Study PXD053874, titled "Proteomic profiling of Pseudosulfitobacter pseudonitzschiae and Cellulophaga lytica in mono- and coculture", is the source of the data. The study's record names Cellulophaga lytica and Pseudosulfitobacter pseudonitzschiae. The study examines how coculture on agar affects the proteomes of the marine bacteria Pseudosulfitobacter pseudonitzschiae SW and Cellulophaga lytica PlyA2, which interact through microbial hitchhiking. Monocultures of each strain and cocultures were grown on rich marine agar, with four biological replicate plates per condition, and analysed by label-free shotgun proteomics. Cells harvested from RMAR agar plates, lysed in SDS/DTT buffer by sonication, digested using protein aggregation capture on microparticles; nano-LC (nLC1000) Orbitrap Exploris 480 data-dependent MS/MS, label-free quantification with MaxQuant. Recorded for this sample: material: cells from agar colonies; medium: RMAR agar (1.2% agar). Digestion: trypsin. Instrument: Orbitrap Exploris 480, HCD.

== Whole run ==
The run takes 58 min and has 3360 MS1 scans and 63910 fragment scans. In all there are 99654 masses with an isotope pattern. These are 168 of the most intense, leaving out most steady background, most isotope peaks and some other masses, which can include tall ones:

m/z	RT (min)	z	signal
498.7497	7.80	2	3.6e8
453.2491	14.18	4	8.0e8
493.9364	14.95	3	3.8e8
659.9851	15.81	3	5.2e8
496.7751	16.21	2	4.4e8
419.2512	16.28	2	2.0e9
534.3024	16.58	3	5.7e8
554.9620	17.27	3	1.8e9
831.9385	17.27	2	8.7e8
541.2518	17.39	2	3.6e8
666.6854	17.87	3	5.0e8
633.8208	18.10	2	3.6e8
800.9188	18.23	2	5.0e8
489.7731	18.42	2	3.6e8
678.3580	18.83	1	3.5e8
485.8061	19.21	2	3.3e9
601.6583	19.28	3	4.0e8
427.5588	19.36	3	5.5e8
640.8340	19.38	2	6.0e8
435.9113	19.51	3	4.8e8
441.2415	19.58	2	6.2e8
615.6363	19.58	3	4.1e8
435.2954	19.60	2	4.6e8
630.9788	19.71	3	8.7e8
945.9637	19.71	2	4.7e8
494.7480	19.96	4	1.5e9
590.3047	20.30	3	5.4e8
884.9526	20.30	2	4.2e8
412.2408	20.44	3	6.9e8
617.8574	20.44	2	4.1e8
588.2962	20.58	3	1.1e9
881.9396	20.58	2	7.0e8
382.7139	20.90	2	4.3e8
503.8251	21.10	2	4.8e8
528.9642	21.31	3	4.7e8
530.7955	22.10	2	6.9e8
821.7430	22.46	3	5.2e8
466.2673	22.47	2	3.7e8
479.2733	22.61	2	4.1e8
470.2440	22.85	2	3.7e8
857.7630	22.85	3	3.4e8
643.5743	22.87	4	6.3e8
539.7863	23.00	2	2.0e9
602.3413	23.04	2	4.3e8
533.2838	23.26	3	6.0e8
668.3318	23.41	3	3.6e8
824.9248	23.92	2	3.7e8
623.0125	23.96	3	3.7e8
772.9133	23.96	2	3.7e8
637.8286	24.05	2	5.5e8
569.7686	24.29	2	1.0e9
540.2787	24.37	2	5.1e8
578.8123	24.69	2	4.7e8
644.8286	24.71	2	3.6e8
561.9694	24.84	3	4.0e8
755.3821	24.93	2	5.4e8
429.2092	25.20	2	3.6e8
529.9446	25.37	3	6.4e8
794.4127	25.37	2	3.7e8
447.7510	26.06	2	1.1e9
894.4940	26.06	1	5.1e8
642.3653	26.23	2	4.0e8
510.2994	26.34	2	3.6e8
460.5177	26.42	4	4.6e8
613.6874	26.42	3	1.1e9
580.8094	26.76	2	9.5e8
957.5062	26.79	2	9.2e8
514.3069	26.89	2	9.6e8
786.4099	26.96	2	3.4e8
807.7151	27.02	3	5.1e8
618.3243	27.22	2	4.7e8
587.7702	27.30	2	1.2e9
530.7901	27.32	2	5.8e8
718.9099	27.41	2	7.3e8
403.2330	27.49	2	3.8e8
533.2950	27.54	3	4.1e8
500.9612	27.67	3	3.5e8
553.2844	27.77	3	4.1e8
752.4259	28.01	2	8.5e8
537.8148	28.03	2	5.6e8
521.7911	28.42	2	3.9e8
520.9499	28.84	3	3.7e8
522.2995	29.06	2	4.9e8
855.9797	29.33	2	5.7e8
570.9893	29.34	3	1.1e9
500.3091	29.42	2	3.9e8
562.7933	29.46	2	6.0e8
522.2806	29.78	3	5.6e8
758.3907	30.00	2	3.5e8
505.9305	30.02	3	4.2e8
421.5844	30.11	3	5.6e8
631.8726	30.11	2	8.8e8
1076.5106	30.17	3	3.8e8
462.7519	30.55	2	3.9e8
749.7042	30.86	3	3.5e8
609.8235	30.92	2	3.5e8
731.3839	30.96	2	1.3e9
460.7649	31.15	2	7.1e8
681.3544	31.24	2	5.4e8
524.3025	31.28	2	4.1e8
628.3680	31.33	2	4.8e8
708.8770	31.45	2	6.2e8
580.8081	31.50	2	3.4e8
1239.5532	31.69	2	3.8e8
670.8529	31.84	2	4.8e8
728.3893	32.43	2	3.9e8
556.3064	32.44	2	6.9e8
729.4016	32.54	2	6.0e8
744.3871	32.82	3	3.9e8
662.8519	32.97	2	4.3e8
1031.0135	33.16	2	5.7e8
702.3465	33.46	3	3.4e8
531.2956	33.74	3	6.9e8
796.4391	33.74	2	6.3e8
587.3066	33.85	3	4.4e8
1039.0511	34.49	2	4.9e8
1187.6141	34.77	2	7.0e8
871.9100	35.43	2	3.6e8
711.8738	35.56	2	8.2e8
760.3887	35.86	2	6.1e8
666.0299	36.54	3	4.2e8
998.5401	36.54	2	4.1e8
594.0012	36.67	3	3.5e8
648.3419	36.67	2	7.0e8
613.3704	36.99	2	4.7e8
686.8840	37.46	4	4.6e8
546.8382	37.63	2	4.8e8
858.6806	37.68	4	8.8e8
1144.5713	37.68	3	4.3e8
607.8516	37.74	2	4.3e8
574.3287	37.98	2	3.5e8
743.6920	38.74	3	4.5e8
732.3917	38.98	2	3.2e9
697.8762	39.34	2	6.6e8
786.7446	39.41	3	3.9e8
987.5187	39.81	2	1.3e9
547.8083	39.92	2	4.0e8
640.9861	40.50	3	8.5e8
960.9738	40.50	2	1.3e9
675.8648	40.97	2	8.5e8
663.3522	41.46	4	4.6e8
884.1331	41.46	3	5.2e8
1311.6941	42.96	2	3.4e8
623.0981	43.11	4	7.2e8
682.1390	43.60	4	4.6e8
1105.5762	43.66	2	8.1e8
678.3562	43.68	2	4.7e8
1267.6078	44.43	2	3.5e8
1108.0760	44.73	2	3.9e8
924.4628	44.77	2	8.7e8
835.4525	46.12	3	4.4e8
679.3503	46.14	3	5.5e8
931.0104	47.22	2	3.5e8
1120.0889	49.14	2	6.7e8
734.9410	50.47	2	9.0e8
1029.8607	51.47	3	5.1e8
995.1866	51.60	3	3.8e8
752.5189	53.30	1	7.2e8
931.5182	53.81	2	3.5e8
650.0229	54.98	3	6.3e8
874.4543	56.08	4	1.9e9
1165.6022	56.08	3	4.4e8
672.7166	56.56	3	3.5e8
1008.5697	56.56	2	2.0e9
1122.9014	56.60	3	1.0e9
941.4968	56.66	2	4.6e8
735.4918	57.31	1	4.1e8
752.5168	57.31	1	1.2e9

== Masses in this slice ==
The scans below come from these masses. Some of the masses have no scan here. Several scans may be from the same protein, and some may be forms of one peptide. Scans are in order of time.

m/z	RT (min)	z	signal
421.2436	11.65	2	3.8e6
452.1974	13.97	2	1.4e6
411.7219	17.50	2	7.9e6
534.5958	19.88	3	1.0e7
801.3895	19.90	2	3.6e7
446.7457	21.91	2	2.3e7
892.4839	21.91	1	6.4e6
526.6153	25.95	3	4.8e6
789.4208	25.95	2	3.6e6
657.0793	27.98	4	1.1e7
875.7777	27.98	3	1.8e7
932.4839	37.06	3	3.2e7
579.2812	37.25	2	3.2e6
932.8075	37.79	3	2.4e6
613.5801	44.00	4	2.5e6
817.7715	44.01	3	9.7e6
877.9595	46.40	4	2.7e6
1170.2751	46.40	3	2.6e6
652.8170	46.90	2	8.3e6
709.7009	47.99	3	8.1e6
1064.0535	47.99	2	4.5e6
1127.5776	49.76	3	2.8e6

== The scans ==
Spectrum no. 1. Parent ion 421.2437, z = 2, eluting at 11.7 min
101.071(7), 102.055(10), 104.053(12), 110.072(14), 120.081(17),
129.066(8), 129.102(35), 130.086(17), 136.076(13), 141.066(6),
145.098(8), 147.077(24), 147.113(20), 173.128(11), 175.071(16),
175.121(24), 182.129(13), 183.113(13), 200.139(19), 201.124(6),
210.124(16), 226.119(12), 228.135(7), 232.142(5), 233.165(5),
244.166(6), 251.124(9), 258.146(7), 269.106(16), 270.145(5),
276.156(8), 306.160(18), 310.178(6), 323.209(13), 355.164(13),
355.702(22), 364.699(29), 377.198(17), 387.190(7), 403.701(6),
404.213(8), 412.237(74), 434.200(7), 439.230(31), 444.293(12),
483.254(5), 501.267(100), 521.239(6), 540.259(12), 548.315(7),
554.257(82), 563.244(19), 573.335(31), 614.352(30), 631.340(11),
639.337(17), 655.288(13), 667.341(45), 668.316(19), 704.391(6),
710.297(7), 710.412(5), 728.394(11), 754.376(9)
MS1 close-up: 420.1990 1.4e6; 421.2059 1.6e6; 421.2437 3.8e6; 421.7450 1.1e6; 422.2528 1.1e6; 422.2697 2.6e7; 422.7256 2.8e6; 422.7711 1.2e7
Top hit: QVIPQEK (99%)
Protein: 12-oxophytodienoate reductase (Celly_2878, F0RBP5)
Interpreted peaks: 101.071: a1 | 102.055: E immonium | 129.102: y1-H2O | 130.086: y1-NH3 | 147.113: y1 | 200.139: a2 | 210.124: b2-H2O | 228.135: b2 | 258.146: y2-H2O | 276.156: y2 | 323.209: b3-H2O | 355.164: int(PQE) | 387.190: y3-NH3 | 404.213: y3 | 412.237: prec-H2O++ | 483.254: y4-H2O | 501.267: y4 | 548.315: b5-H2O | 614.352: y5
Probable second peptide in the scan: SSIDTYR, 2+, precursor 421.21. Ions: 175.071: b2 | 175.121: y1 | 439.230: y3 | 554.257: y4 | 667.341: y5 | 754.376: y6

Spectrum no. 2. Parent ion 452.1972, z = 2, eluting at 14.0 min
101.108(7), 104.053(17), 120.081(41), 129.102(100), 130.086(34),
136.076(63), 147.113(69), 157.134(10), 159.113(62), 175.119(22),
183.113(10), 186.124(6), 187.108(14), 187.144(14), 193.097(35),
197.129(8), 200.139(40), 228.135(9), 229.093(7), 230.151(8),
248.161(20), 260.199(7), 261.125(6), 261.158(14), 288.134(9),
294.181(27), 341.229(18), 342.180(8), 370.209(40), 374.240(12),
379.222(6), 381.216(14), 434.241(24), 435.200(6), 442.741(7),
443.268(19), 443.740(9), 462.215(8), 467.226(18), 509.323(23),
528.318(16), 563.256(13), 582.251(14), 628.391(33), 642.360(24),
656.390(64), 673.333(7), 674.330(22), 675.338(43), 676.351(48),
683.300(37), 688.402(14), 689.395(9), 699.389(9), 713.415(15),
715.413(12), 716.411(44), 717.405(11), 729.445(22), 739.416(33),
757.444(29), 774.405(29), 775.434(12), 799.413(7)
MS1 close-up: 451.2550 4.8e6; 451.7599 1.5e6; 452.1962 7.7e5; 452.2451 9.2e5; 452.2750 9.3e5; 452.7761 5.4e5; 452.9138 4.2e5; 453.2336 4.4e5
Top hit: GYTDYER (90%)
Protein: 12-oxophytodienoate reductase (Celly_2878, F0RBP5)
Interpreted peaks: 136.076: Y immonium | 175.119: y1 | 193.097: a2 | 467.226: y3 | 582.251: y4 | 683.300: y5

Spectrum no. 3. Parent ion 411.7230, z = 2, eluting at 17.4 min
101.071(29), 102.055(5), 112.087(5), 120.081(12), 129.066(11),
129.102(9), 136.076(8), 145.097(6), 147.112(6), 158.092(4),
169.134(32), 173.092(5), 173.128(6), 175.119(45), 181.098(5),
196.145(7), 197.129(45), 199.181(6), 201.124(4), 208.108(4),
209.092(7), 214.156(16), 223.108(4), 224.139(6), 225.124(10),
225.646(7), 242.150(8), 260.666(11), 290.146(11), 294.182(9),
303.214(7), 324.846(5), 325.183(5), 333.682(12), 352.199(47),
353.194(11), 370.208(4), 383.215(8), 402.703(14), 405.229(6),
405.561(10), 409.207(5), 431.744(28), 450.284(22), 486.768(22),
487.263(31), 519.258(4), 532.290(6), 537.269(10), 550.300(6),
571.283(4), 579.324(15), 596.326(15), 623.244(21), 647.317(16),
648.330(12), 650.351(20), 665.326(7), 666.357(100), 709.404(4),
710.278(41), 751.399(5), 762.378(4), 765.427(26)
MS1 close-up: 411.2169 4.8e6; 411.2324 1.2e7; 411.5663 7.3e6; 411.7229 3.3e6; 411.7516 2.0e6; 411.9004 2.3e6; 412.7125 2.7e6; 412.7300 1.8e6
Top hit: ATIQDFK (90%)
Protein: 12-oxophytodienoate reductase (Celly_2878, F0RBP5)
Interpreted peaks: 101.071: Q immonium | 120.081: F immonium | 129.102: y1-H2O | 145.097: a2 | 147.112: y1 | 173.092: b2 | 294.182: y2 | 409.207: y3 | 519.258: y4-H2O | 537.269: y4 | 650.351: y5 | 751.399: y6

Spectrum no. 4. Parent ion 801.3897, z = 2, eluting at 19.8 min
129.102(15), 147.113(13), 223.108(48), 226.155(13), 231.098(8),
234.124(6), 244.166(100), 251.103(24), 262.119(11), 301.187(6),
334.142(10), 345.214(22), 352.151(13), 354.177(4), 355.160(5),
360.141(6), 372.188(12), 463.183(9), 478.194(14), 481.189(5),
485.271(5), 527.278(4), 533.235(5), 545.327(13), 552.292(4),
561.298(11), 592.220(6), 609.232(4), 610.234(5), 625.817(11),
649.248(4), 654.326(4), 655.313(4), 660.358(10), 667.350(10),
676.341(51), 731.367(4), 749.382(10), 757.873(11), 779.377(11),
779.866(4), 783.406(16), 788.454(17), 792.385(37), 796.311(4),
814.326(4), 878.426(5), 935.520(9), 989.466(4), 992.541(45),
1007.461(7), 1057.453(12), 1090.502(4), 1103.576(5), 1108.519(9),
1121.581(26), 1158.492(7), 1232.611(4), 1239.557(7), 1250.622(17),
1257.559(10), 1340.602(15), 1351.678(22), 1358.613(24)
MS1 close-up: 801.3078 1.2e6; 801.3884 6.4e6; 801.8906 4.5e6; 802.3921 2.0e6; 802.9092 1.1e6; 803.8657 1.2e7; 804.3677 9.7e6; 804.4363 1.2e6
Top hit: SYTEEGFKDTVTPK (99%)
Protein: 12-oxophytodienoate reductase (Celly_2878, F0RBP5)
Interpreted peaks: 129.102: y1-H2O | 147.113: y1 | 223.108: a2 | 226.155: y2-H2O | 231.098: int(TE) | 244.166: y2 | 251.103: b2 | 334.142: b3-H2O | 345.214: y3 | 352.151: b3 | 360.141: int(TEE) | 463.183: b4-H2O | 481.189: b4 | 545.327: y5 | 552.292: y10-H2O++ | 561.298: y10++ | 592.220: b5-H2O | 610.234: b5 | 625.817: y11++ | 649.248: b6-H2O | 660.358: y6 | 676.341: y12++ | 757.873: y13++ | 788.454: y7 | 792.385: prec-H2O++ | 796.311: b7-H2O | 814.326: b7 | 935.520: y8 | 992.541: y9 | 1057.453: b9 | 1103.576: y10-H2O | 1121.581: y10 | 1158.492: b10 | 1232.611: y11-H2O | 1239.557: b11-H2O | 1250.622: y11 | 1257.559: b11 | 1340.602: b12-H2O | 1351.678: y12 | 1358.613: b12

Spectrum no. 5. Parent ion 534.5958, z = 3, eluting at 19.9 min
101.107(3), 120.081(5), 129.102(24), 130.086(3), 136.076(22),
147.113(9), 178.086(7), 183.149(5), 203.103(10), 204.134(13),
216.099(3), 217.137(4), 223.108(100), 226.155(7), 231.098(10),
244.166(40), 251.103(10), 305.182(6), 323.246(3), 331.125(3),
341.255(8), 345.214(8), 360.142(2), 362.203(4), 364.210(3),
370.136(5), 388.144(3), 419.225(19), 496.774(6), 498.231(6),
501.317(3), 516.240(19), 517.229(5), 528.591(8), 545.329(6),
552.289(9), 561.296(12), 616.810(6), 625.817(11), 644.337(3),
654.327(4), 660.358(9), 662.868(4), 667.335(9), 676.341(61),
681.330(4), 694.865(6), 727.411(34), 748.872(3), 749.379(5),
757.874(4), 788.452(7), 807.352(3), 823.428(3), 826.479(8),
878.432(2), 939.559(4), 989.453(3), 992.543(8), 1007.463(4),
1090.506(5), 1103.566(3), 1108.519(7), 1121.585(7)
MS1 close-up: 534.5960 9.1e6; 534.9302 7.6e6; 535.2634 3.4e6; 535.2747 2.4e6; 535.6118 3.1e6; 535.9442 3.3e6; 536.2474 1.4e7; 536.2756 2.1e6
Same neutral mass as scan 4, at another charge and at about the same time. The peaks in common include that scan's y6, y7, y9, y10, y10++, y11++, y12++ and y13++.
Top hit: SYTEEGFKDTVTPK (99%)
Protein: 12-oxophytodienoate reductase (Celly_2878, F0RBP5)
Interpreted peaks: 101.107: K immonium | 120.081: F immonium | 129.102: y1-H2O | 130.086: y1-NH3 | 136.076: Y immonium | 147.113: y1 | 203.103: int(TE-CO) | 223.108: a2 | 226.155: y2-H2O | 231.098: int(TE) | 244.166: y2 | 251.103: b2 | 345.214: y3 | 360.142: int(TEE) | 496.774: y9++ | 528.591: prec-H2O+++ | 545.329: y5 | 552.289: y10-H2O++ | 561.296: y10++ | 616.810: y11-H2O++ | 625.817: y11++ | 660.358: y6 | 667.335: y12-H2O++ | 676.341: y12++ | 748.872: y13-H2O++ | 749.379: y13-H2O++ 13C | 757.874: y13++ | 788.452: y7 | 992.543: y9 | 1103.566: y10-H2O | 1121.585: y10
Probable second peptide in the scan: KLVPEGIVGR, 2+, precursor 534.33. Ions: 341.255: b3 | 501.317: y5 | 727.411: y7 | 826.479: y8 | 939.559: y9

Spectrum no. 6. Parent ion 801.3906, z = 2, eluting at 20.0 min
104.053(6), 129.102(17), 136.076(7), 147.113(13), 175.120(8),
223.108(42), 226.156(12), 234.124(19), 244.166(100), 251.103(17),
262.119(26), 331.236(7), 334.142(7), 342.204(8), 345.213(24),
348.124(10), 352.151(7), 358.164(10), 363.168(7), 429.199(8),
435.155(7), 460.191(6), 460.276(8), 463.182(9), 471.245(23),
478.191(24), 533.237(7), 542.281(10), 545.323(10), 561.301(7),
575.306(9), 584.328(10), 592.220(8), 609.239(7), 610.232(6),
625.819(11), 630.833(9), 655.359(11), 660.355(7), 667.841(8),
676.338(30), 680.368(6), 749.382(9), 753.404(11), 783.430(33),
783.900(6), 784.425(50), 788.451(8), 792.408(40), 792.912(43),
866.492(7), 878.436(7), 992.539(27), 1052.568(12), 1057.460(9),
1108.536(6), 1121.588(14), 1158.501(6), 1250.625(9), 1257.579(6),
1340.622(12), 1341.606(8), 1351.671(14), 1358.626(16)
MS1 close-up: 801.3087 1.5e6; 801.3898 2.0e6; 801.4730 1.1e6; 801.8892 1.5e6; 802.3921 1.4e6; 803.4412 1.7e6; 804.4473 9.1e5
Same neutral mass as scan 5, at another charge and at about the same time. The peaks in common include scan 5's y5, y6, y7, y9, y10, y10++, y11++ and y12++.
Top hit: SYTEEGFKDTVTPK (99%)
Protein: 12-oxophytodienoate reductase (Celly_2878, F0RBP5)
Interpreted peaks: 129.102: y1-H2O | 136.076: Y immonium | 147.113: y1 | 223.108: a2 | 226.156: y2-H2O | 244.166: y2 | 251.103: b2 | 334.142: b3-H2O | 345.213: y3 | 352.151: b3 | 463.182: b4-H2O | 545.323: y5 | 561.301: y10++ | 592.220: b5-H2O | 610.232: b5 | 625.819: y11++ | 660.355: y6 | 676.338: y12++ | 788.451: y7 | 992.539: y9 | 1057.460: b9 | 1121.588: y10 | 1158.501: b10 | 1250.625: y11 | 1257.579: b11 | 1340.622: b12-H2O | 1341.606: b12-NH3 | 1351.671: y12 | 1358.626: b12

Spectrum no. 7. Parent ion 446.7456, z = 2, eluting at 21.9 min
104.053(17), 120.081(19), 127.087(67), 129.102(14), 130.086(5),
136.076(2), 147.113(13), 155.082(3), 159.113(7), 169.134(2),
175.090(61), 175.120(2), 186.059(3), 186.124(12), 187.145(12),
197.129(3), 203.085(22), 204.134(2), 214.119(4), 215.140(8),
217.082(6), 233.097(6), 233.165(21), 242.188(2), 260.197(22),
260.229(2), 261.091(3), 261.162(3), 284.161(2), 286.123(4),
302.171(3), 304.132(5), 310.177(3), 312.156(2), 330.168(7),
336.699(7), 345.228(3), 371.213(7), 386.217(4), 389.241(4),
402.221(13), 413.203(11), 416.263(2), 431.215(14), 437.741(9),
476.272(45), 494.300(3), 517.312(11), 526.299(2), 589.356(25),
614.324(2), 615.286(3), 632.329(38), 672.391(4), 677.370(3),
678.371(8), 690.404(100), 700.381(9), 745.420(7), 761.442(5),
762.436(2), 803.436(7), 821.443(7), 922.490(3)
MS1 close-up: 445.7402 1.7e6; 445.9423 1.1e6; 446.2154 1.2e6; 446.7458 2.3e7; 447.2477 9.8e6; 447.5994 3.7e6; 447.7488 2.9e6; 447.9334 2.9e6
Top hit: AMTISEIK (99%)
Protein: 12-oxophytodienoate reductase (Celly_2878, F0RBP5)
Interpreted peaks: 104.053: M immonium | 129.102: y1-H2O | 130.086: y1-NH3 | 147.113: y1 | 175.090: a2 | 187.145: int(TI-CO) | 197.129: int(TI-H2O) | 203.085: b2 | 215.140: int(TI) | 217.082: int(SE) | 233.097: int(MT) | 242.188: y2-H2O | 260.197: y2 | 284.161: int(TIS-H2O) | 286.123: b3-H2O | 302.171: int(TIS) | 304.132: b3 | 312.156: int(ISE-H2O) | 330.168: int(ISE) | 336.699: y6-H2O++ | 389.241: y3 | 402.221: y7-H2O++ | 431.215: int(TISE) | 437.741: prec-H2O++ | 476.272: y4 | 589.356: y5 | 615.286: b6-H2O | 672.391: y6-H2O | 690.404: y6 | 803.436: y7-H2O | 821.443: y7

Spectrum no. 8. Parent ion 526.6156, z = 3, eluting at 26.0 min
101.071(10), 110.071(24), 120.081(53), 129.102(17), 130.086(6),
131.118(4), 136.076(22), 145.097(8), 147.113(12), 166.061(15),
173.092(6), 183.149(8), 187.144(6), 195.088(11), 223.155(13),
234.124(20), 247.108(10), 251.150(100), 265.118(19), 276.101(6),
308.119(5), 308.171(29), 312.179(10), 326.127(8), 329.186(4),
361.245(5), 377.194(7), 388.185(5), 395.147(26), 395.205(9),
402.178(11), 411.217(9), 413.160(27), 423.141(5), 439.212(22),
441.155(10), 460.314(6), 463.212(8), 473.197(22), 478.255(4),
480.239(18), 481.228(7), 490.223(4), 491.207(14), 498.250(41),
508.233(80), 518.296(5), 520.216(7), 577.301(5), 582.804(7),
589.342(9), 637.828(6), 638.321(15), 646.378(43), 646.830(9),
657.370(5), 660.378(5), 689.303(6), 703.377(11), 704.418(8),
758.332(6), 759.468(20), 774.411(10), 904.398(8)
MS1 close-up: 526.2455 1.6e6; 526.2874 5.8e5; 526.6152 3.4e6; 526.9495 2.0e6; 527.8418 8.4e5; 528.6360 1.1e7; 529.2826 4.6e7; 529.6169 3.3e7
Top hit: ATIQDFKNAASNAVK (99%)
Protein: 12-oxophytodienoate reductase (Celly_2878, F0RBP5)
Interpreted peaks: 101.071: Q immonium | 120.081: F immonium | 129.102: y1-H2O | 130.086: y1-NH3 | 145.097: a2 | 147.113: y1 | 173.092: b2 | 518.296: y5 | 582.804: y11++ | 637.828: y12-H2O++ | 638.321: y12-NH3++ | 646.830: y12++ | 703.377: y13++ | 774.411: y8

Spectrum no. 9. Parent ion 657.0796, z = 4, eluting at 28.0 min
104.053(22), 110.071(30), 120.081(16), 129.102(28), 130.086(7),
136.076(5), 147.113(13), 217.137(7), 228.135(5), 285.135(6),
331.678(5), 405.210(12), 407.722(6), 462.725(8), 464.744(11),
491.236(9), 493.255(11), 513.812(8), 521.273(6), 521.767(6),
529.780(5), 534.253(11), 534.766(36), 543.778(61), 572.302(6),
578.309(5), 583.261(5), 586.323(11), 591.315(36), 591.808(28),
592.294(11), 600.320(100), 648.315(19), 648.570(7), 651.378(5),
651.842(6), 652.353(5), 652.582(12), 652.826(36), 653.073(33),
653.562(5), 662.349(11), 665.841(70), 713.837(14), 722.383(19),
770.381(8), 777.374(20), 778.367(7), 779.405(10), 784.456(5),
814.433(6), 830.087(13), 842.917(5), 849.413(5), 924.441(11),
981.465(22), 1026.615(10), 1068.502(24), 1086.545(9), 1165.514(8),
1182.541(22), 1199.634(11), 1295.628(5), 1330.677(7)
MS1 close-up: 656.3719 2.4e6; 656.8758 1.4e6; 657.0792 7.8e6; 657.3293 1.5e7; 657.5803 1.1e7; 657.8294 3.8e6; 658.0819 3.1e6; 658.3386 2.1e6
Top hit: HFRPLYNGTLMINSGFDKESGNK (99%)
Protein: 12-oxophytodienoate reductase (Celly_2878, F0RBP5)
Interpreted peaks: 104.053: M immonium | 110.071: H immonium | 120.081: F immonium | 129.102: y1-H2O | 130.086: y1-NH3 | 136.076: Y immonium | 147.113: y1 | 228.135: int(IN) | 285.135: b2 | 331.678: y6++ | 405.210: y4 | 407.722: b6++ | 462.725: y8++ | 464.744: b7++ | 491.236: y9++ | 493.255: b8++ | 534.253: y5 | 543.778: b9++ | 583.261: y11-NH3++ | 591.315: b10-H2O++ | 591.808: b10-NH3++ | 600.320: b10++ | 648.315: y12++ | 651.378: b5 | 652.582: prec-H2O++++ | 652.826: prec-NH3++++ | 653.073: prec-NH3++++ 13C | 662.349: y6 | 665.841: b11++ | 713.837: y13++ | 722.383: b12++ | 770.381: y14++ | 777.374: y7 | 779.405: b13++ | 814.433: b6 | 830.087: y22+++ | 842.917: b15-NH3++ | 849.413: y16++ | 924.441: y8 | 981.465: y9 | 1068.502: y10 | 1086.545: b9 | 1165.514: y11-NH3 | 1182.541: y11 | 1199.634: b10 | 1295.628: y12 | 1330.677: b11

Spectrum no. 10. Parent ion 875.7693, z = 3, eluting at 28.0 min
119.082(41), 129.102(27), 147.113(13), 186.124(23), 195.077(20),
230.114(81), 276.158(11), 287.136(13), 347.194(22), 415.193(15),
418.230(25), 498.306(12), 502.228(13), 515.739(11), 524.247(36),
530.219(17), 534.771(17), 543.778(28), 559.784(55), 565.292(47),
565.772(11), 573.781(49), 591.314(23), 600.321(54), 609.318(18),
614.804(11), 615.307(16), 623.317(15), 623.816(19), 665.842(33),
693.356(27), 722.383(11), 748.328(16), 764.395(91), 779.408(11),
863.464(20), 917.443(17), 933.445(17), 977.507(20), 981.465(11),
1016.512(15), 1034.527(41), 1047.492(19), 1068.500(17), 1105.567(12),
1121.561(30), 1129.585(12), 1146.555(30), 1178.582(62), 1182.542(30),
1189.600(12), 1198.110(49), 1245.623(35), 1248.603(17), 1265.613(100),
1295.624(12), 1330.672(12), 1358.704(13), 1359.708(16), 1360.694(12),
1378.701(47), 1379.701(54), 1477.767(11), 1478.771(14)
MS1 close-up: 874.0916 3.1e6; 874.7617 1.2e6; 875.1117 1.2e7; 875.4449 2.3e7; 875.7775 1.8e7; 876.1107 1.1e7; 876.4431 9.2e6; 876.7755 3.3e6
The same neutral mass as scan 9, in a different charge state and at about the same time. Shared peaks include scan 9's b11++, b12++, b13++, y1, y9, y10, y11 and y12.
Top hit: HFRPLYNGTLMINSGFDKESGNK (90%)
Protein: 12-oxophytodienoate reductase (Celly_2878, F0RBP5)
Interpreted peaks: 129.102: y1-H2O | 147.113: y1 | 534.771: b9-H2O++ | 543.778: b9++ | 591.314: b10-H2O++ | 600.321: b10++ | 665.842: b11++ | 722.383: b12++ | 779.408: b13++ | 981.465: y9 | 1068.500: y10 | 1182.542: y11 | 1295.624: y12 | 1330.672: b11

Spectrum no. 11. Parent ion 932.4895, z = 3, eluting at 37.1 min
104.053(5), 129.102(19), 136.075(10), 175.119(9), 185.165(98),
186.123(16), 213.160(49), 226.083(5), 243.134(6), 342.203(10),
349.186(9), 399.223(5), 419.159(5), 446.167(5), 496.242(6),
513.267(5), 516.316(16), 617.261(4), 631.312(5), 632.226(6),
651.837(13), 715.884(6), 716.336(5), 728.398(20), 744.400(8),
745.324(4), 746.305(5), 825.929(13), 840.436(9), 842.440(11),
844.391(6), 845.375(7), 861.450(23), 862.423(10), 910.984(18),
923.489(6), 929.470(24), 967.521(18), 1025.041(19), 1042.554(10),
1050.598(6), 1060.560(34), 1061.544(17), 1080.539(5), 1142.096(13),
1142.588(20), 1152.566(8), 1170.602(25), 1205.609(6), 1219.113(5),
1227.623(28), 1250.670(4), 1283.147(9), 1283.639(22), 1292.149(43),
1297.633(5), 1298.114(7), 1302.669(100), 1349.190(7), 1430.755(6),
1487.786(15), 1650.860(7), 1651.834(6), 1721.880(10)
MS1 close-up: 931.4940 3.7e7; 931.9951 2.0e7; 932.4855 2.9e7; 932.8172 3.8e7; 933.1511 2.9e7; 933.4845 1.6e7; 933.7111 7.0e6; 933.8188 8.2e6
Top hit: VIENGYADLVAYGKPYISNPDLVER (90%)
Protein: 12-oxophytodienoate reductase (Celly_2878, F0RBP5)
Interpreted peaks: 136.075: Y immonium | 175.119: y1 | 185.165: a2 | 186.123: int(GK) | 213.160: b2 | 243.134: int(IE) | 342.203: b3 | 349.186: int(YGK) | 399.223: int(ADLV) | 496.242: b5-NH3 | 513.267: b5 | 516.316: y4 | 651.837: y11++ | 715.884: y12++ | 728.398: y6 | 744.400: y13++ | 825.929: y14++ | 842.440: y7 | 844.391: b8-H2O | 845.375: b8-NH3 | 861.450: y15++ | 910.984: y16++ | 929.470: y8 | 967.521: y17++ | 1025.041: y18++ | 1042.554: y9 | 1060.560: y19++ | 1142.096: y20++ | 1142.588: y20++ 13C | 1170.602: y21++ | 1205.609: y10 | 1219.113: y22-NH3++ | 1227.623: y22++ | 1283.147: y23-H2O++ | 1283.639: y23-NH3++ | 1292.149: y23++ | 1302.669: y11 | 1430.755: y12 | 1487.786: y13 | 1650.860: y14 | 1721.880: y15

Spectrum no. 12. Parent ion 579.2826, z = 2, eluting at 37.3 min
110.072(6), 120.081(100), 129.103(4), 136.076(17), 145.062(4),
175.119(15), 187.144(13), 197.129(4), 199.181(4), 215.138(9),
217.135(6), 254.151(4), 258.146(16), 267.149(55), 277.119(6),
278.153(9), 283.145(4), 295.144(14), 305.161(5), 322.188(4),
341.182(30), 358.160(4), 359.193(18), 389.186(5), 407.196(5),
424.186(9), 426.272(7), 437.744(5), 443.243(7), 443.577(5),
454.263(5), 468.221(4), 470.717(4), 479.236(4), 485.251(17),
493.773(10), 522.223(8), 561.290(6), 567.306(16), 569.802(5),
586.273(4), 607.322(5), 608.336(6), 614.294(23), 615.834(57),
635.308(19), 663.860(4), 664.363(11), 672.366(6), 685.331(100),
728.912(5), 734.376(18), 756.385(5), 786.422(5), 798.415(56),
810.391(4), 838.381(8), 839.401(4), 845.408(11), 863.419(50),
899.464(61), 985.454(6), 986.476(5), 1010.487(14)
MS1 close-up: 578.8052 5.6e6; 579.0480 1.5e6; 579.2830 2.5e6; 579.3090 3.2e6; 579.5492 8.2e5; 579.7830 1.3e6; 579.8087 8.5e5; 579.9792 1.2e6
Top hit: FFEVLDEMK (99%)
Protein: 12-oxophytodienoate reductase (Celly_2878, F0RBP5)
Interpreted peaks: 120.081: F immonium | 129.103: y1-H2O | 267.149: a2 | 278.153: y2 | 295.144: b2 | 358.160: int(LDE) | 389.186: y3-H2O | 407.196: y3 | 424.186: b3 | 522.223: y4 | 635.308: y5 | 734.376: y6 | 845.408: y7-H2O | 863.419: y7 | 1010.487: y8

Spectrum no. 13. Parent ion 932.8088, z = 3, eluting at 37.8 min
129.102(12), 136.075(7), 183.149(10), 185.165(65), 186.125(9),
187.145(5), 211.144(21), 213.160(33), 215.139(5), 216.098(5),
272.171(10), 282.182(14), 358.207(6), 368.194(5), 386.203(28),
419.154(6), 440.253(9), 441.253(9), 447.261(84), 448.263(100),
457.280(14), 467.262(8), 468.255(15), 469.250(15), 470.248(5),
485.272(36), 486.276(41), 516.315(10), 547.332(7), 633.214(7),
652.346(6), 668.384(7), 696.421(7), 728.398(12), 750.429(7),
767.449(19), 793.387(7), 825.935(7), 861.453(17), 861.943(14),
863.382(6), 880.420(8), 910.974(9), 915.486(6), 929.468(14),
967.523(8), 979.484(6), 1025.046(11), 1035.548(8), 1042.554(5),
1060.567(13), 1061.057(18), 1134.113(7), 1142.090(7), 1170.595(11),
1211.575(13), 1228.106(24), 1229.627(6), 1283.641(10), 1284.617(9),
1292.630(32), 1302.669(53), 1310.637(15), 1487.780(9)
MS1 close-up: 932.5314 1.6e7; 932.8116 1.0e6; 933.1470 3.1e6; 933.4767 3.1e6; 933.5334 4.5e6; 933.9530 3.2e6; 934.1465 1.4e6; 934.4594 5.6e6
Against scan 11, the neutral mass is about 0.96 Da heavier. Shared peaks include scan 11's y14++, y15++, y16++, y17++, y18++, y19++, y20++ and y21++. Shifted by that mass, divided by the ion's charge: scan 11's y22++ to 1228.106, y23++ to 1292.630.
Top hit: VIEN[Deamidated]GYADLVAYGKPYISNPDLVER (98%)
Protein: 12-oxophytodienoate reductase (Celly_2878, F0RBP5)
Interpreted peaks: 136.075: Y immonium | 185.165: a2 | 213.160: b2 | 386.203: y3-NH3 | 447.261: int(LVAY) | 516.315: y4 | 728.398: y6 | 825.935: y14++ | 861.453: y15++ | 863.382: b8 | 910.974: y16++ | 929.468: y8 | 967.523: y17++ | 1025.046: y18++ | 1042.554: y9 | 1060.567: y19++ | 1142.090: y20++ | 1170.595: y21++ | 1228.106: y22++ | 1283.641: y23-H2O++ | 1292.630: y23++ | 1302.669: y11 | 1487.780: y13

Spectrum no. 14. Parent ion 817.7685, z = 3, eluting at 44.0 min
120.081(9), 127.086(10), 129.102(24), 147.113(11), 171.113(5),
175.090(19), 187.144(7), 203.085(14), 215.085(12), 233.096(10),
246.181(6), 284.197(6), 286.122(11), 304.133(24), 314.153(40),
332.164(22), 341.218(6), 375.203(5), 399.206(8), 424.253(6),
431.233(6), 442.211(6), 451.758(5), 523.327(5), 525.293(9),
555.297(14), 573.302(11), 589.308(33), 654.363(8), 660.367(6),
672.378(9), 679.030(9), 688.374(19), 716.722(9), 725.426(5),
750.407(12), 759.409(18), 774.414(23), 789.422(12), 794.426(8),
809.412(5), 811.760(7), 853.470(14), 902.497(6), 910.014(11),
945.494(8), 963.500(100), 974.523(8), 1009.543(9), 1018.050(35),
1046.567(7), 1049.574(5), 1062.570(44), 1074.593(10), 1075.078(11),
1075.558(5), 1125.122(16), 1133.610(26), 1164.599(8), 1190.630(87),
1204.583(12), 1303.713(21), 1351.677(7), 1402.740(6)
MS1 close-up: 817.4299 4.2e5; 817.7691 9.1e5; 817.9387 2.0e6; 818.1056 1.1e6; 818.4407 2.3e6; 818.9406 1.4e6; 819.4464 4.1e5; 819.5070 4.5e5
Against scan 8, the neutral mass is about 873.46 Da heavier. Shared peaks include that scan's y1 and y8. Shifted by that mass: scan 8's b2 to 1046.567 (b10 here).
Top hit: AMTISEIKATIQDFKNAASNAVK (99%)
Protein: 12-oxophytodienoate reductase (Celly_2878, F0RBP5)
Interpreted peaks: 120.081: F immonium | 129.102: y1-H2O | 147.113: y1 | 171.113: int(AV) | 175.090: a2 | 203.085: b2 | 246.181: y2 | 286.122: b3-H2O | 304.133: b3 | 399.206: b4-H2O | 451.758: y9++ | 525.293: y10++ | 660.367: y7 | 750.407: y21+++ | 774.414: y8 | 789.422: y15++ | 811.760: prec-H2O+++ | 853.470: y16++ | 902.497: y9 | 910.014: y17++ | 945.494: b9 | 974.523: y18++ | 1009.543: y19-NH3++ | 1018.050: y19++ | 1046.567: b10 | 1049.574: y10 | 1074.593: y20++ | 1125.122: y21++ | 1164.599: y11 | 1190.630: y22++ | 1402.740: b13
Probable second peptide in the scan: MTVIGAVFGAVGTAGQR, 2+, precursor 817.94. Ions: 233.096: b2 | 332.164: b3 | 589.308: y6 | 672.378: b7 | 688.374: y7 | 759.409: y8 | 963.500: y10 | 1062.570: y11 | 1133.610: y12 | 1303.713: y14

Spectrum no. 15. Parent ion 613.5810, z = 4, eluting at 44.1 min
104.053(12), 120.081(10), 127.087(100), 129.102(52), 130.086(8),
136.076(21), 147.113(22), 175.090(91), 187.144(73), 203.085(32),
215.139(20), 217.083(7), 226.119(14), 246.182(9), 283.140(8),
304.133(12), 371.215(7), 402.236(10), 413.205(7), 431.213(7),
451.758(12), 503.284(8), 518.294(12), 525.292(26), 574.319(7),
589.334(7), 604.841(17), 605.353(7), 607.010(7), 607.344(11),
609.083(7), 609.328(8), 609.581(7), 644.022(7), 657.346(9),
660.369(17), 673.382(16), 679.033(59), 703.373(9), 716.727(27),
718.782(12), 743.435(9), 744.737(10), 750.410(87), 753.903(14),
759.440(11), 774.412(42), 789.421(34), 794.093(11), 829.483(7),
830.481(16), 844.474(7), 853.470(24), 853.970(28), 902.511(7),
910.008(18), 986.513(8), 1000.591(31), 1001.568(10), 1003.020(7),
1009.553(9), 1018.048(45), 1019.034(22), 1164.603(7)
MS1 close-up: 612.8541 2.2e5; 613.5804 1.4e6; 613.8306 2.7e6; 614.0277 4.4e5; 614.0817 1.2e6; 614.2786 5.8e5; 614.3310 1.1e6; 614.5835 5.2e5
Same neutral mass as scan 14, in a different charge state and at about the same time. The peaks in common include scan 14's y9++, y10++, y11, y15++, y16++, y17++, y19++ and y21+++.
Top hit: AMTISEIKATIQDFKNAASNAVK (99%)
Protein: 12-oxophytodienoate reductase (Celly_2878, F0RBP5)
Interpreted peaks: 104.053: M immonium | 120.081: F immonium | 129.102: y1-H2O | 130.086: y1-NH3 | 147.113: y1 | 175.090: a2 | 187.144: int(TI-CO) | 203.085: b2 | 215.139: int(TI) | 217.083: int(SE) | 246.182: y2 | 304.133: b3 | 431.213: int(TISE) | 451.758: y9++ | 518.294: y5 | 525.292: y10++ | 589.334: y6 | 607.010: y17+++ | 607.344: y17+++ 13C | 609.083: prec-H2O++++ | 609.328: prec-NH3++++ | 609.581: prec-NH3++++ 13C | 660.369: y7 | 679.033: y19+++ | 703.373: y13++ | 716.727: y20+++ | 750.410: y21+++ | 753.903: y14++ | 774.412: y8 | 789.421: y15++ | 794.093: y22+++ | 853.470: y16++ | 853.970: y16++ 13C | 902.511: y9 | 910.008: y17++ | 1018.048: y19++ | 1164.603: y11

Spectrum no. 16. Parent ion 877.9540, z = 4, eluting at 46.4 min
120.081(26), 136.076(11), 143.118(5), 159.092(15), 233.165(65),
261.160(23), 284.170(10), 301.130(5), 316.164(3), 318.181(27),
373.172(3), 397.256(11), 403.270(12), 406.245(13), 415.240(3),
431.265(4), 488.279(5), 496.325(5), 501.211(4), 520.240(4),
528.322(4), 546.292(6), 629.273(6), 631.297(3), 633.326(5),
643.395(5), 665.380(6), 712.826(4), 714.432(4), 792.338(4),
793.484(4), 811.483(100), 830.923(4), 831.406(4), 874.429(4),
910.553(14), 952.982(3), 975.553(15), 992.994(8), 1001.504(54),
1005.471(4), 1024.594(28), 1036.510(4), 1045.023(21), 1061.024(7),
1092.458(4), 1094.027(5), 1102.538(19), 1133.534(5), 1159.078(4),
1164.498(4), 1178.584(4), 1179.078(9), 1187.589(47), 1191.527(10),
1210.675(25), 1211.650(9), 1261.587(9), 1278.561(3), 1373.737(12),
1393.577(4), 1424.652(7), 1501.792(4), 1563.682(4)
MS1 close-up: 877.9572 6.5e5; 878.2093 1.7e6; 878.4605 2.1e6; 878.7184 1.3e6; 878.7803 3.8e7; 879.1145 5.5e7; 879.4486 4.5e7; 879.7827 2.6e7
Top hit: KLNDYNLAYVHLSEPFTDVSNIPFAVTEIAK (60%) or other (40%)
Protein: 12-oxophytodienoate reductase (Celly_2878, F0RBP5), if the peptide is right
Interpreted peaks: 120.081: F immonium | 136.076: Y immonium | 488.279: y9++ | 830.923: b14++ | 952.982: b16++ | 975.553: y9 | 1061.024: b18++
Probable second peptide in the scan: FIGIDSPGSMQQYWNVPAFVLHK, 3+, precursor 878.78. Ions: 261.160: b2 | 284.170: y2 | 318.181: b3 | 397.256: y3 | 431.265: b4 | 496.325: y4 | 546.292: b5 | 633.326: b6 | 643.395: y5 | 714.432: y6 | 811.483: y7 | 874.429: b9 | 910.553: y8 | 1005.471: b10 | 1024.594: y9 | 1133.534: b11 | 1210.675: y10 | 1261.587: b12 | 1373.737: y11 | 1424.652: b13 | 1501.792: y12

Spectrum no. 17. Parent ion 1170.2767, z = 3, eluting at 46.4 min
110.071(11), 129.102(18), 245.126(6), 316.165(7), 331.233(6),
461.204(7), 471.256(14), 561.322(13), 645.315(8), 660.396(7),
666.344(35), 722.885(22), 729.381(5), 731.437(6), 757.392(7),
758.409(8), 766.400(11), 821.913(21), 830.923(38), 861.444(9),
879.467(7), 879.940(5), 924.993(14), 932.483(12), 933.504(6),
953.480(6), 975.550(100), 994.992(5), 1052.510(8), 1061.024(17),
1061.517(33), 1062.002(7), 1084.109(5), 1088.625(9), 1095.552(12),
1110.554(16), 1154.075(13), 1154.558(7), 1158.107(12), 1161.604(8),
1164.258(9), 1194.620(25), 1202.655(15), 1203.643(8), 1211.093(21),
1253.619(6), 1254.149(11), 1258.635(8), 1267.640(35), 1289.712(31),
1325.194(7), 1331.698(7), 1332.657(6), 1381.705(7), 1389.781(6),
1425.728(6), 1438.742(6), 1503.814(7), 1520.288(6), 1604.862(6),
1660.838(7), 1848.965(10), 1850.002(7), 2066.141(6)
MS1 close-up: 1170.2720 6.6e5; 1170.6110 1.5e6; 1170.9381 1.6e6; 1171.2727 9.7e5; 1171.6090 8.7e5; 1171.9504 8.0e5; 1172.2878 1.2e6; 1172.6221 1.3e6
Top hit: KLNDYNLAYVHLSEPFTDVSNIPFAVTEIAK (99%)
Protein: 12-oxophytodienoate reductase (Celly_2878, F0RBP5)
Interpreted peaks: 110.071: H immonium | 129.102: y1-H2O | 316.165: int(PFA) | 331.233: y3 | 461.204: int(SEPF) | 471.256: b4 | 561.322: y5 | 660.396: y6 | 666.344: b11++ | 722.885: b12++ | 731.437: y7 | 757.392: b13-H2O++ | 766.400: b13++ | 821.913: b14-H2O++ | 830.923: b14++ | 861.444: b7 | 924.993: y17++ | 932.483: b8 | 975.550: y9 | 994.992: b17-NH3++ | 1052.510: b18-NH3++ | 1061.024: b18++ | 1061.517: b18++ 13C | 1088.625: y10 | 1095.552: b9 | 1110.554: b19++ | 1154.075: b20++ | 1158.107: y21++ | 1164.258: prec-H2O+++ | 1194.620: b10 | 1211.093: b21++ | 1258.635: b22-H2O++ | 1267.640: b22++ | 1289.712: y12 | 1331.698: b11 | 1503.814: y14 | 1604.862: y15 | 1660.838: b14 | 1848.965: y17

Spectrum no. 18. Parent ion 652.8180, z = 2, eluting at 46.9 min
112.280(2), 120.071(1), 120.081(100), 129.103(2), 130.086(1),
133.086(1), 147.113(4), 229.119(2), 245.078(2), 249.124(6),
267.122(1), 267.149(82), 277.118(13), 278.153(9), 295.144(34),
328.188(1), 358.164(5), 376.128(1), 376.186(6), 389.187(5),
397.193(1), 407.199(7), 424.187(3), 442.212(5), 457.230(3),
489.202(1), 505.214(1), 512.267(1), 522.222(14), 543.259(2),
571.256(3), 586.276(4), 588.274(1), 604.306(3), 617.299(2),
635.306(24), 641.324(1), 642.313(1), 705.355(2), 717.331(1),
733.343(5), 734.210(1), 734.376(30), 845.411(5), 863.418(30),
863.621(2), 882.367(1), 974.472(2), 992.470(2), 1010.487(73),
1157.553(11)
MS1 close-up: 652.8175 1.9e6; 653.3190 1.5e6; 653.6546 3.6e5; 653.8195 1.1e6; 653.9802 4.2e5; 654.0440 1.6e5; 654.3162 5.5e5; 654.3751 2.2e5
Against scan 12, the neutral mass is about 147.07 Da heavier. Shared peaks include scan 12's b2, y2, y3, y4, y5, y6, y7 and y8. Shifted by that mass: scan 12's b3 to 571.256 (b4 here).
Top hit: FFFEVLDEMK (99%)
Protein: 12-oxophytodienoate reductase (Celly_2878, F0RBP5)
Interpreted peaks: 120.081: F immonium | 129.103: y1-H2O | 130.086: y1-NH3 | 147.113: y1 | 229.119: int(EV) | 245.078: int(DE) | 249.124: int(FE-CO) | 267.149: a2 | 277.118: int(FE) | 278.153: y2 | 295.144: b2 | 328.188: int(VLD) | 358.164: int(LDE) | 376.186: int(FEV) | 389.187: y3-H2O | 407.199: y3 | 424.187: int(FFE) | 442.212: b3 | 457.230: int(EVLD) | 489.202: int(LDEM) | 522.222: y4 | 543.259: a4 | 571.256: b4 | 617.299: y5-H2O | 635.306: y5 | 734.376: y6 | 845.411: y7-H2O | 863.418: y7 | 992.470: y8-H2O | 1010.487: y8 | 1157.553: y9

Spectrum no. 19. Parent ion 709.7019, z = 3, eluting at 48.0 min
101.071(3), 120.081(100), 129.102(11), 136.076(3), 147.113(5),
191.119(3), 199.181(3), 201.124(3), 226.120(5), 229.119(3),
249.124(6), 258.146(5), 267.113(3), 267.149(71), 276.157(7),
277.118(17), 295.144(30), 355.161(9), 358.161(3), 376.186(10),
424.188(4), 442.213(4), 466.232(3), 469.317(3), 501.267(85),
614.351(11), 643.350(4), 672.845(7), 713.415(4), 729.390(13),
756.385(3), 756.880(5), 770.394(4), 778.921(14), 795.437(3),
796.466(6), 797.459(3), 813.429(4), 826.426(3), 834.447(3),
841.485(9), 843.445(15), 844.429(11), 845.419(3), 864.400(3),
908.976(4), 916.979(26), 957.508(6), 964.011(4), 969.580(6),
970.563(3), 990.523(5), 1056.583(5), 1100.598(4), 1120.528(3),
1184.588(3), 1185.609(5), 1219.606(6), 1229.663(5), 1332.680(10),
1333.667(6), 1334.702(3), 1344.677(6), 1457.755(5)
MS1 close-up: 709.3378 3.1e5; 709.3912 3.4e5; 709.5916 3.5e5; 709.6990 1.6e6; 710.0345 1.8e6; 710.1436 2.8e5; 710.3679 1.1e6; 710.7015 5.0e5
Against scan 18, this peptide measures about 822.46 Da heavier. Recurring here: that scan's b2, b3 and y1. Shifted by that mass: scan 18's y2 to 1100.598 (y9 here), y3 to 1229.663 (y10 here), y4 to 1344.677 (y11 here), y5 to 1457.755 (y12 here).
Top hit: FFFEVLDEMKQVIPQEK (99%)
Protein: 12-oxophytodienoate reductase (Celly_2878, F0RBP5)
Interpreted peaks: 101.071: Q immonium | 120.081: F immonium | 129.102: y1-H2O | 147.113: y1 | 201.124: int(EV-CO) | 226.120: int(PQ) | 229.119: int(EV) | 249.124: int(FE-CO) | 258.146: y2-H2O | 267.149: a2 | 276.157: y2 | 277.118: int(FE) | 295.144: b2 | 355.161: int(PQE) | 358.161: int(LDE) | 376.186: int(FEV) | 424.188: int(FFE) | 442.213: b3 | 469.317: int(KQVI) | 501.267: y4 | 614.351: y5 | 672.845: y11++ | 713.415: y6 | 729.390: y12++ | 778.921: y13++ | 834.447: y14-H2O++ | 841.485: y7 | 843.445: y14++ | 916.979: y15++ | 969.580: y8 | 990.523: y16++ | 1100.598: y9 | 1229.663: y10 | 1344.677: y11 | 1457.755: y12

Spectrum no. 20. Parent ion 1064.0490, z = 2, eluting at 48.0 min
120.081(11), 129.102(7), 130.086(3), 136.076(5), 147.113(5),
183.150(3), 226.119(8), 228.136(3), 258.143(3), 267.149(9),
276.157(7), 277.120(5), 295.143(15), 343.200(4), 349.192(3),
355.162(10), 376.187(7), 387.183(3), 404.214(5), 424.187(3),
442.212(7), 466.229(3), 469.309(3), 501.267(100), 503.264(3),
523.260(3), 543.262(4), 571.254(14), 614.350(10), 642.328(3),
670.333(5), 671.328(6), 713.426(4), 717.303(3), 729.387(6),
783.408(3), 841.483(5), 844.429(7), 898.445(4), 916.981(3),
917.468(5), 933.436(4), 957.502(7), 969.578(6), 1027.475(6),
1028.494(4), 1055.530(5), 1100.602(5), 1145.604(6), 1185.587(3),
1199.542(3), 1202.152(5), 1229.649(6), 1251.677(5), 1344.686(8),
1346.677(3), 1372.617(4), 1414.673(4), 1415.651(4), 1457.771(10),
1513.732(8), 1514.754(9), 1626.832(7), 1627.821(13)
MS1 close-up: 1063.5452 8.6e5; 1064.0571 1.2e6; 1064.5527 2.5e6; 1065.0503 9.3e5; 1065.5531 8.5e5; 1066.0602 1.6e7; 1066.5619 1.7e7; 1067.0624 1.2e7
The same neutral mass as scan 19, in a different charge state and at about the same time. The peaks in common include that scan's y7, y8, y9, y10, y11, y12, y12++ and y15++.
Top hit: FFFEVLDEMKQVIPQEK (99%)
Protein: 12-oxophytodienoate reductase (Celly_2878, F0RBP5)
Interpreted peaks: 120.081: F immonium | 129.102: y1-H2O | 130.086: y1-NH3 | 147.113: y1 | 226.119: int(PQ) | 228.136: int(QV) | 258.143: y2-H2O | 267.149: a2 | 276.157: y2 | 277.120: int(FE) | 295.143: b2 | 355.162: int(PQE) | 376.187: int(FEV) | 387.183: y3-NH3 | 404.214: y3 | 424.187: int(FFE) | 442.212: b3 | 501.267: y4 | 523.260: int(FFEV) | 543.262: a4 | 571.254: b4 | 614.350: y5 | 642.328: a5 | 670.333: b5 | 713.426: y6 | 729.387: y12++ | 783.408: b6 | 841.483: y7 | 898.445: b7 | 916.981: y15++ | 917.468: b15-H2O++ | 969.578: y8 | 1027.475: b8 | 1055.530: prec-NH3++ | 1100.602: y9 | 1229.649: y10 | 1344.686: y11 | 1414.673: b11 | 1457.771: y12 | 1513.732: b12 | 1626.832: b13

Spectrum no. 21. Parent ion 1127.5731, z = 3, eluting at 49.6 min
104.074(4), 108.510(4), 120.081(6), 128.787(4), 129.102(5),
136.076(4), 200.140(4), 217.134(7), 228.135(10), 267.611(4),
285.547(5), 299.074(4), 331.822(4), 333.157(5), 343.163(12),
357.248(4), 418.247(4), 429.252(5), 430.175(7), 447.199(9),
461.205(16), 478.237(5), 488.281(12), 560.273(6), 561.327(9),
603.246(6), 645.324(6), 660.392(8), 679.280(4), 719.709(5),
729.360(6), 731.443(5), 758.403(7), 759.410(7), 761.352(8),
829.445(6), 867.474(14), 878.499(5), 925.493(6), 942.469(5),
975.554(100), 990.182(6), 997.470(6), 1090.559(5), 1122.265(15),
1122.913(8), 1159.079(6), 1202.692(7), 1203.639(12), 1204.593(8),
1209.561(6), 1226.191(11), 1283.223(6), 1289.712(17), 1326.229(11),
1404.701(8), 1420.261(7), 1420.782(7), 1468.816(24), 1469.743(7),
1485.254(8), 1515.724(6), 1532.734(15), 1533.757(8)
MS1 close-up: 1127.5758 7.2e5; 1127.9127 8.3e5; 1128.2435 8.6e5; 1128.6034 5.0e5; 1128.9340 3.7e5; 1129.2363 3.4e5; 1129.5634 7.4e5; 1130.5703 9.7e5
Against scan 17, the neutral mass is about 128.11 Da lighter. The peaks in common include that scan's y5, y6, y7, y9 and y12. Moved by the same mass: that scan's b14 to 1532.734 (b13 here).
Top hit: LNDYNLAYVHLSEPFTDVSNIPFAVTEIAK (90%)
Protein: 12-oxophytodienoate reductase (Celly_2878, F0RBP5)
Interpreted peaks: 120.081: F immonium | 129.102: y1-H2O | 136.076: Y immonium | 200.140: a2 | 228.135: b2 | 343.163: b3 | 429.252: int(IPFA) | 461.205: int(SEPF) | 488.281: y9++ | 560.273: int(PFTDV) | 561.327: y5 | 603.246: b5-NH3 | 645.324: int(PFAVTE) | 660.392: y6 | 731.443: y7 | 867.474: y16-H2O++ | 878.499: y8 | 975.554: y9 | 1202.692: y11 | 1289.712: y12 | 1515.724: b13-NH3 | 1532.734: b13

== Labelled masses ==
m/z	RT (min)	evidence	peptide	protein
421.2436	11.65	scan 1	QVIPQEK	12-oxophytodienoate reductase (F0RBP5)
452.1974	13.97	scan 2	GYTDYER	12-oxophytodienoate reductase (F0RBP5)
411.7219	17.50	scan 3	ATIQDFK	12-oxophytodienoate reductase (F0RBP5)
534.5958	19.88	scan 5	SYTEEGFKDTVTPK	12-oxophytodienoate reductase (F0RBP5)
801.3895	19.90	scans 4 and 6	SYTEEGFKDTVTPK	12-oxophytodienoate reductase (F0RBP5)
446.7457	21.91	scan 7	AMTISEIK	12-oxophytodienoate reductase (F0RBP5)
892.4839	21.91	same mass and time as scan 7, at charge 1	AMTISEIK	12-oxophytodienoate reductase (F0RBP5)
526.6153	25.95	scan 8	ATIQDFKNAASNAVK	12-oxophytodienoate reductase (F0RBP5)
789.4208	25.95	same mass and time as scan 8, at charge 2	ATIQDFKNAASNAVK	12-oxophytodienoate reductase (F0RBP5)
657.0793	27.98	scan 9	HFRPLYNGTLMINSGFDKESGNK	12-oxophytodienoate reductase (F0RBP5)
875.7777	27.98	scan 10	HFRPLYNGTLMINSGFDKESGNK	12-oxophytodienoate reductase (F0RBP5)
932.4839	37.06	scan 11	VIENGYADLVAYGKPYISNPDLVER	12-oxophytodienoate reductase (F0RBP5)
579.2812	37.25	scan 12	FFEVLDEMK	12-oxophytodienoate reductase (F0RBP5)
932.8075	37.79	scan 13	VIEN[Deamidated]GYADLVAYGKPYISNPDLVER	12-oxophytodienoate reductase (F0RBP5)
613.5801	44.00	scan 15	AMTISEIKATIQDFKNAASNAVK	12-oxophytodienoate reductase (F0RBP5)
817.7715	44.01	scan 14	AMTISEIKATIQDFKNAASNAVK	12-oxophytodienoate reductase (F0RBP5)
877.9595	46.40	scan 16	KLNDYNLAYVHLSEPFTDVSNIPFAVTEIAK (uncertain)	12-oxophytodienoate reductase (F0RBP5), if the peptide is right
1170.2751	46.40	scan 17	KLNDYNLAYVHLSEPFTDVSNIPFAVTEIAK	12-oxophytodienoate reductase (F0RBP5)
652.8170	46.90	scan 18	FFFEVLDEMK	12-oxophytodienoate reductase (F0RBP5)
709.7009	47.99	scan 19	FFFEVLDEMKQVIPQEK	12-oxophytodienoate reductase (F0RBP5)
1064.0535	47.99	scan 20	FFFEVLDEMKQVIPQEK	12-oxophytodienoate reductase (F0RBP5)
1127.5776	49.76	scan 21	LNDYNLAYVHLSEPFTDVSNIPFAVTEIAK	12-oxophytodienoate reductase (F0RBP5)

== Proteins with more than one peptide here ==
- Scans 1, 2, 3, 4, 5, 6, 7, 8, 9, 10, 11, 12, 13, 14, 15, 17, 18, 19, 20 and 21: 14 peptides of 12-oxophytodienoate reductase (Celly_2878, F0RBP5). These scans cover residues 131-167, 208-224, 255-333 and 355-361 of its 364 residues. Scan 16 may belong here too.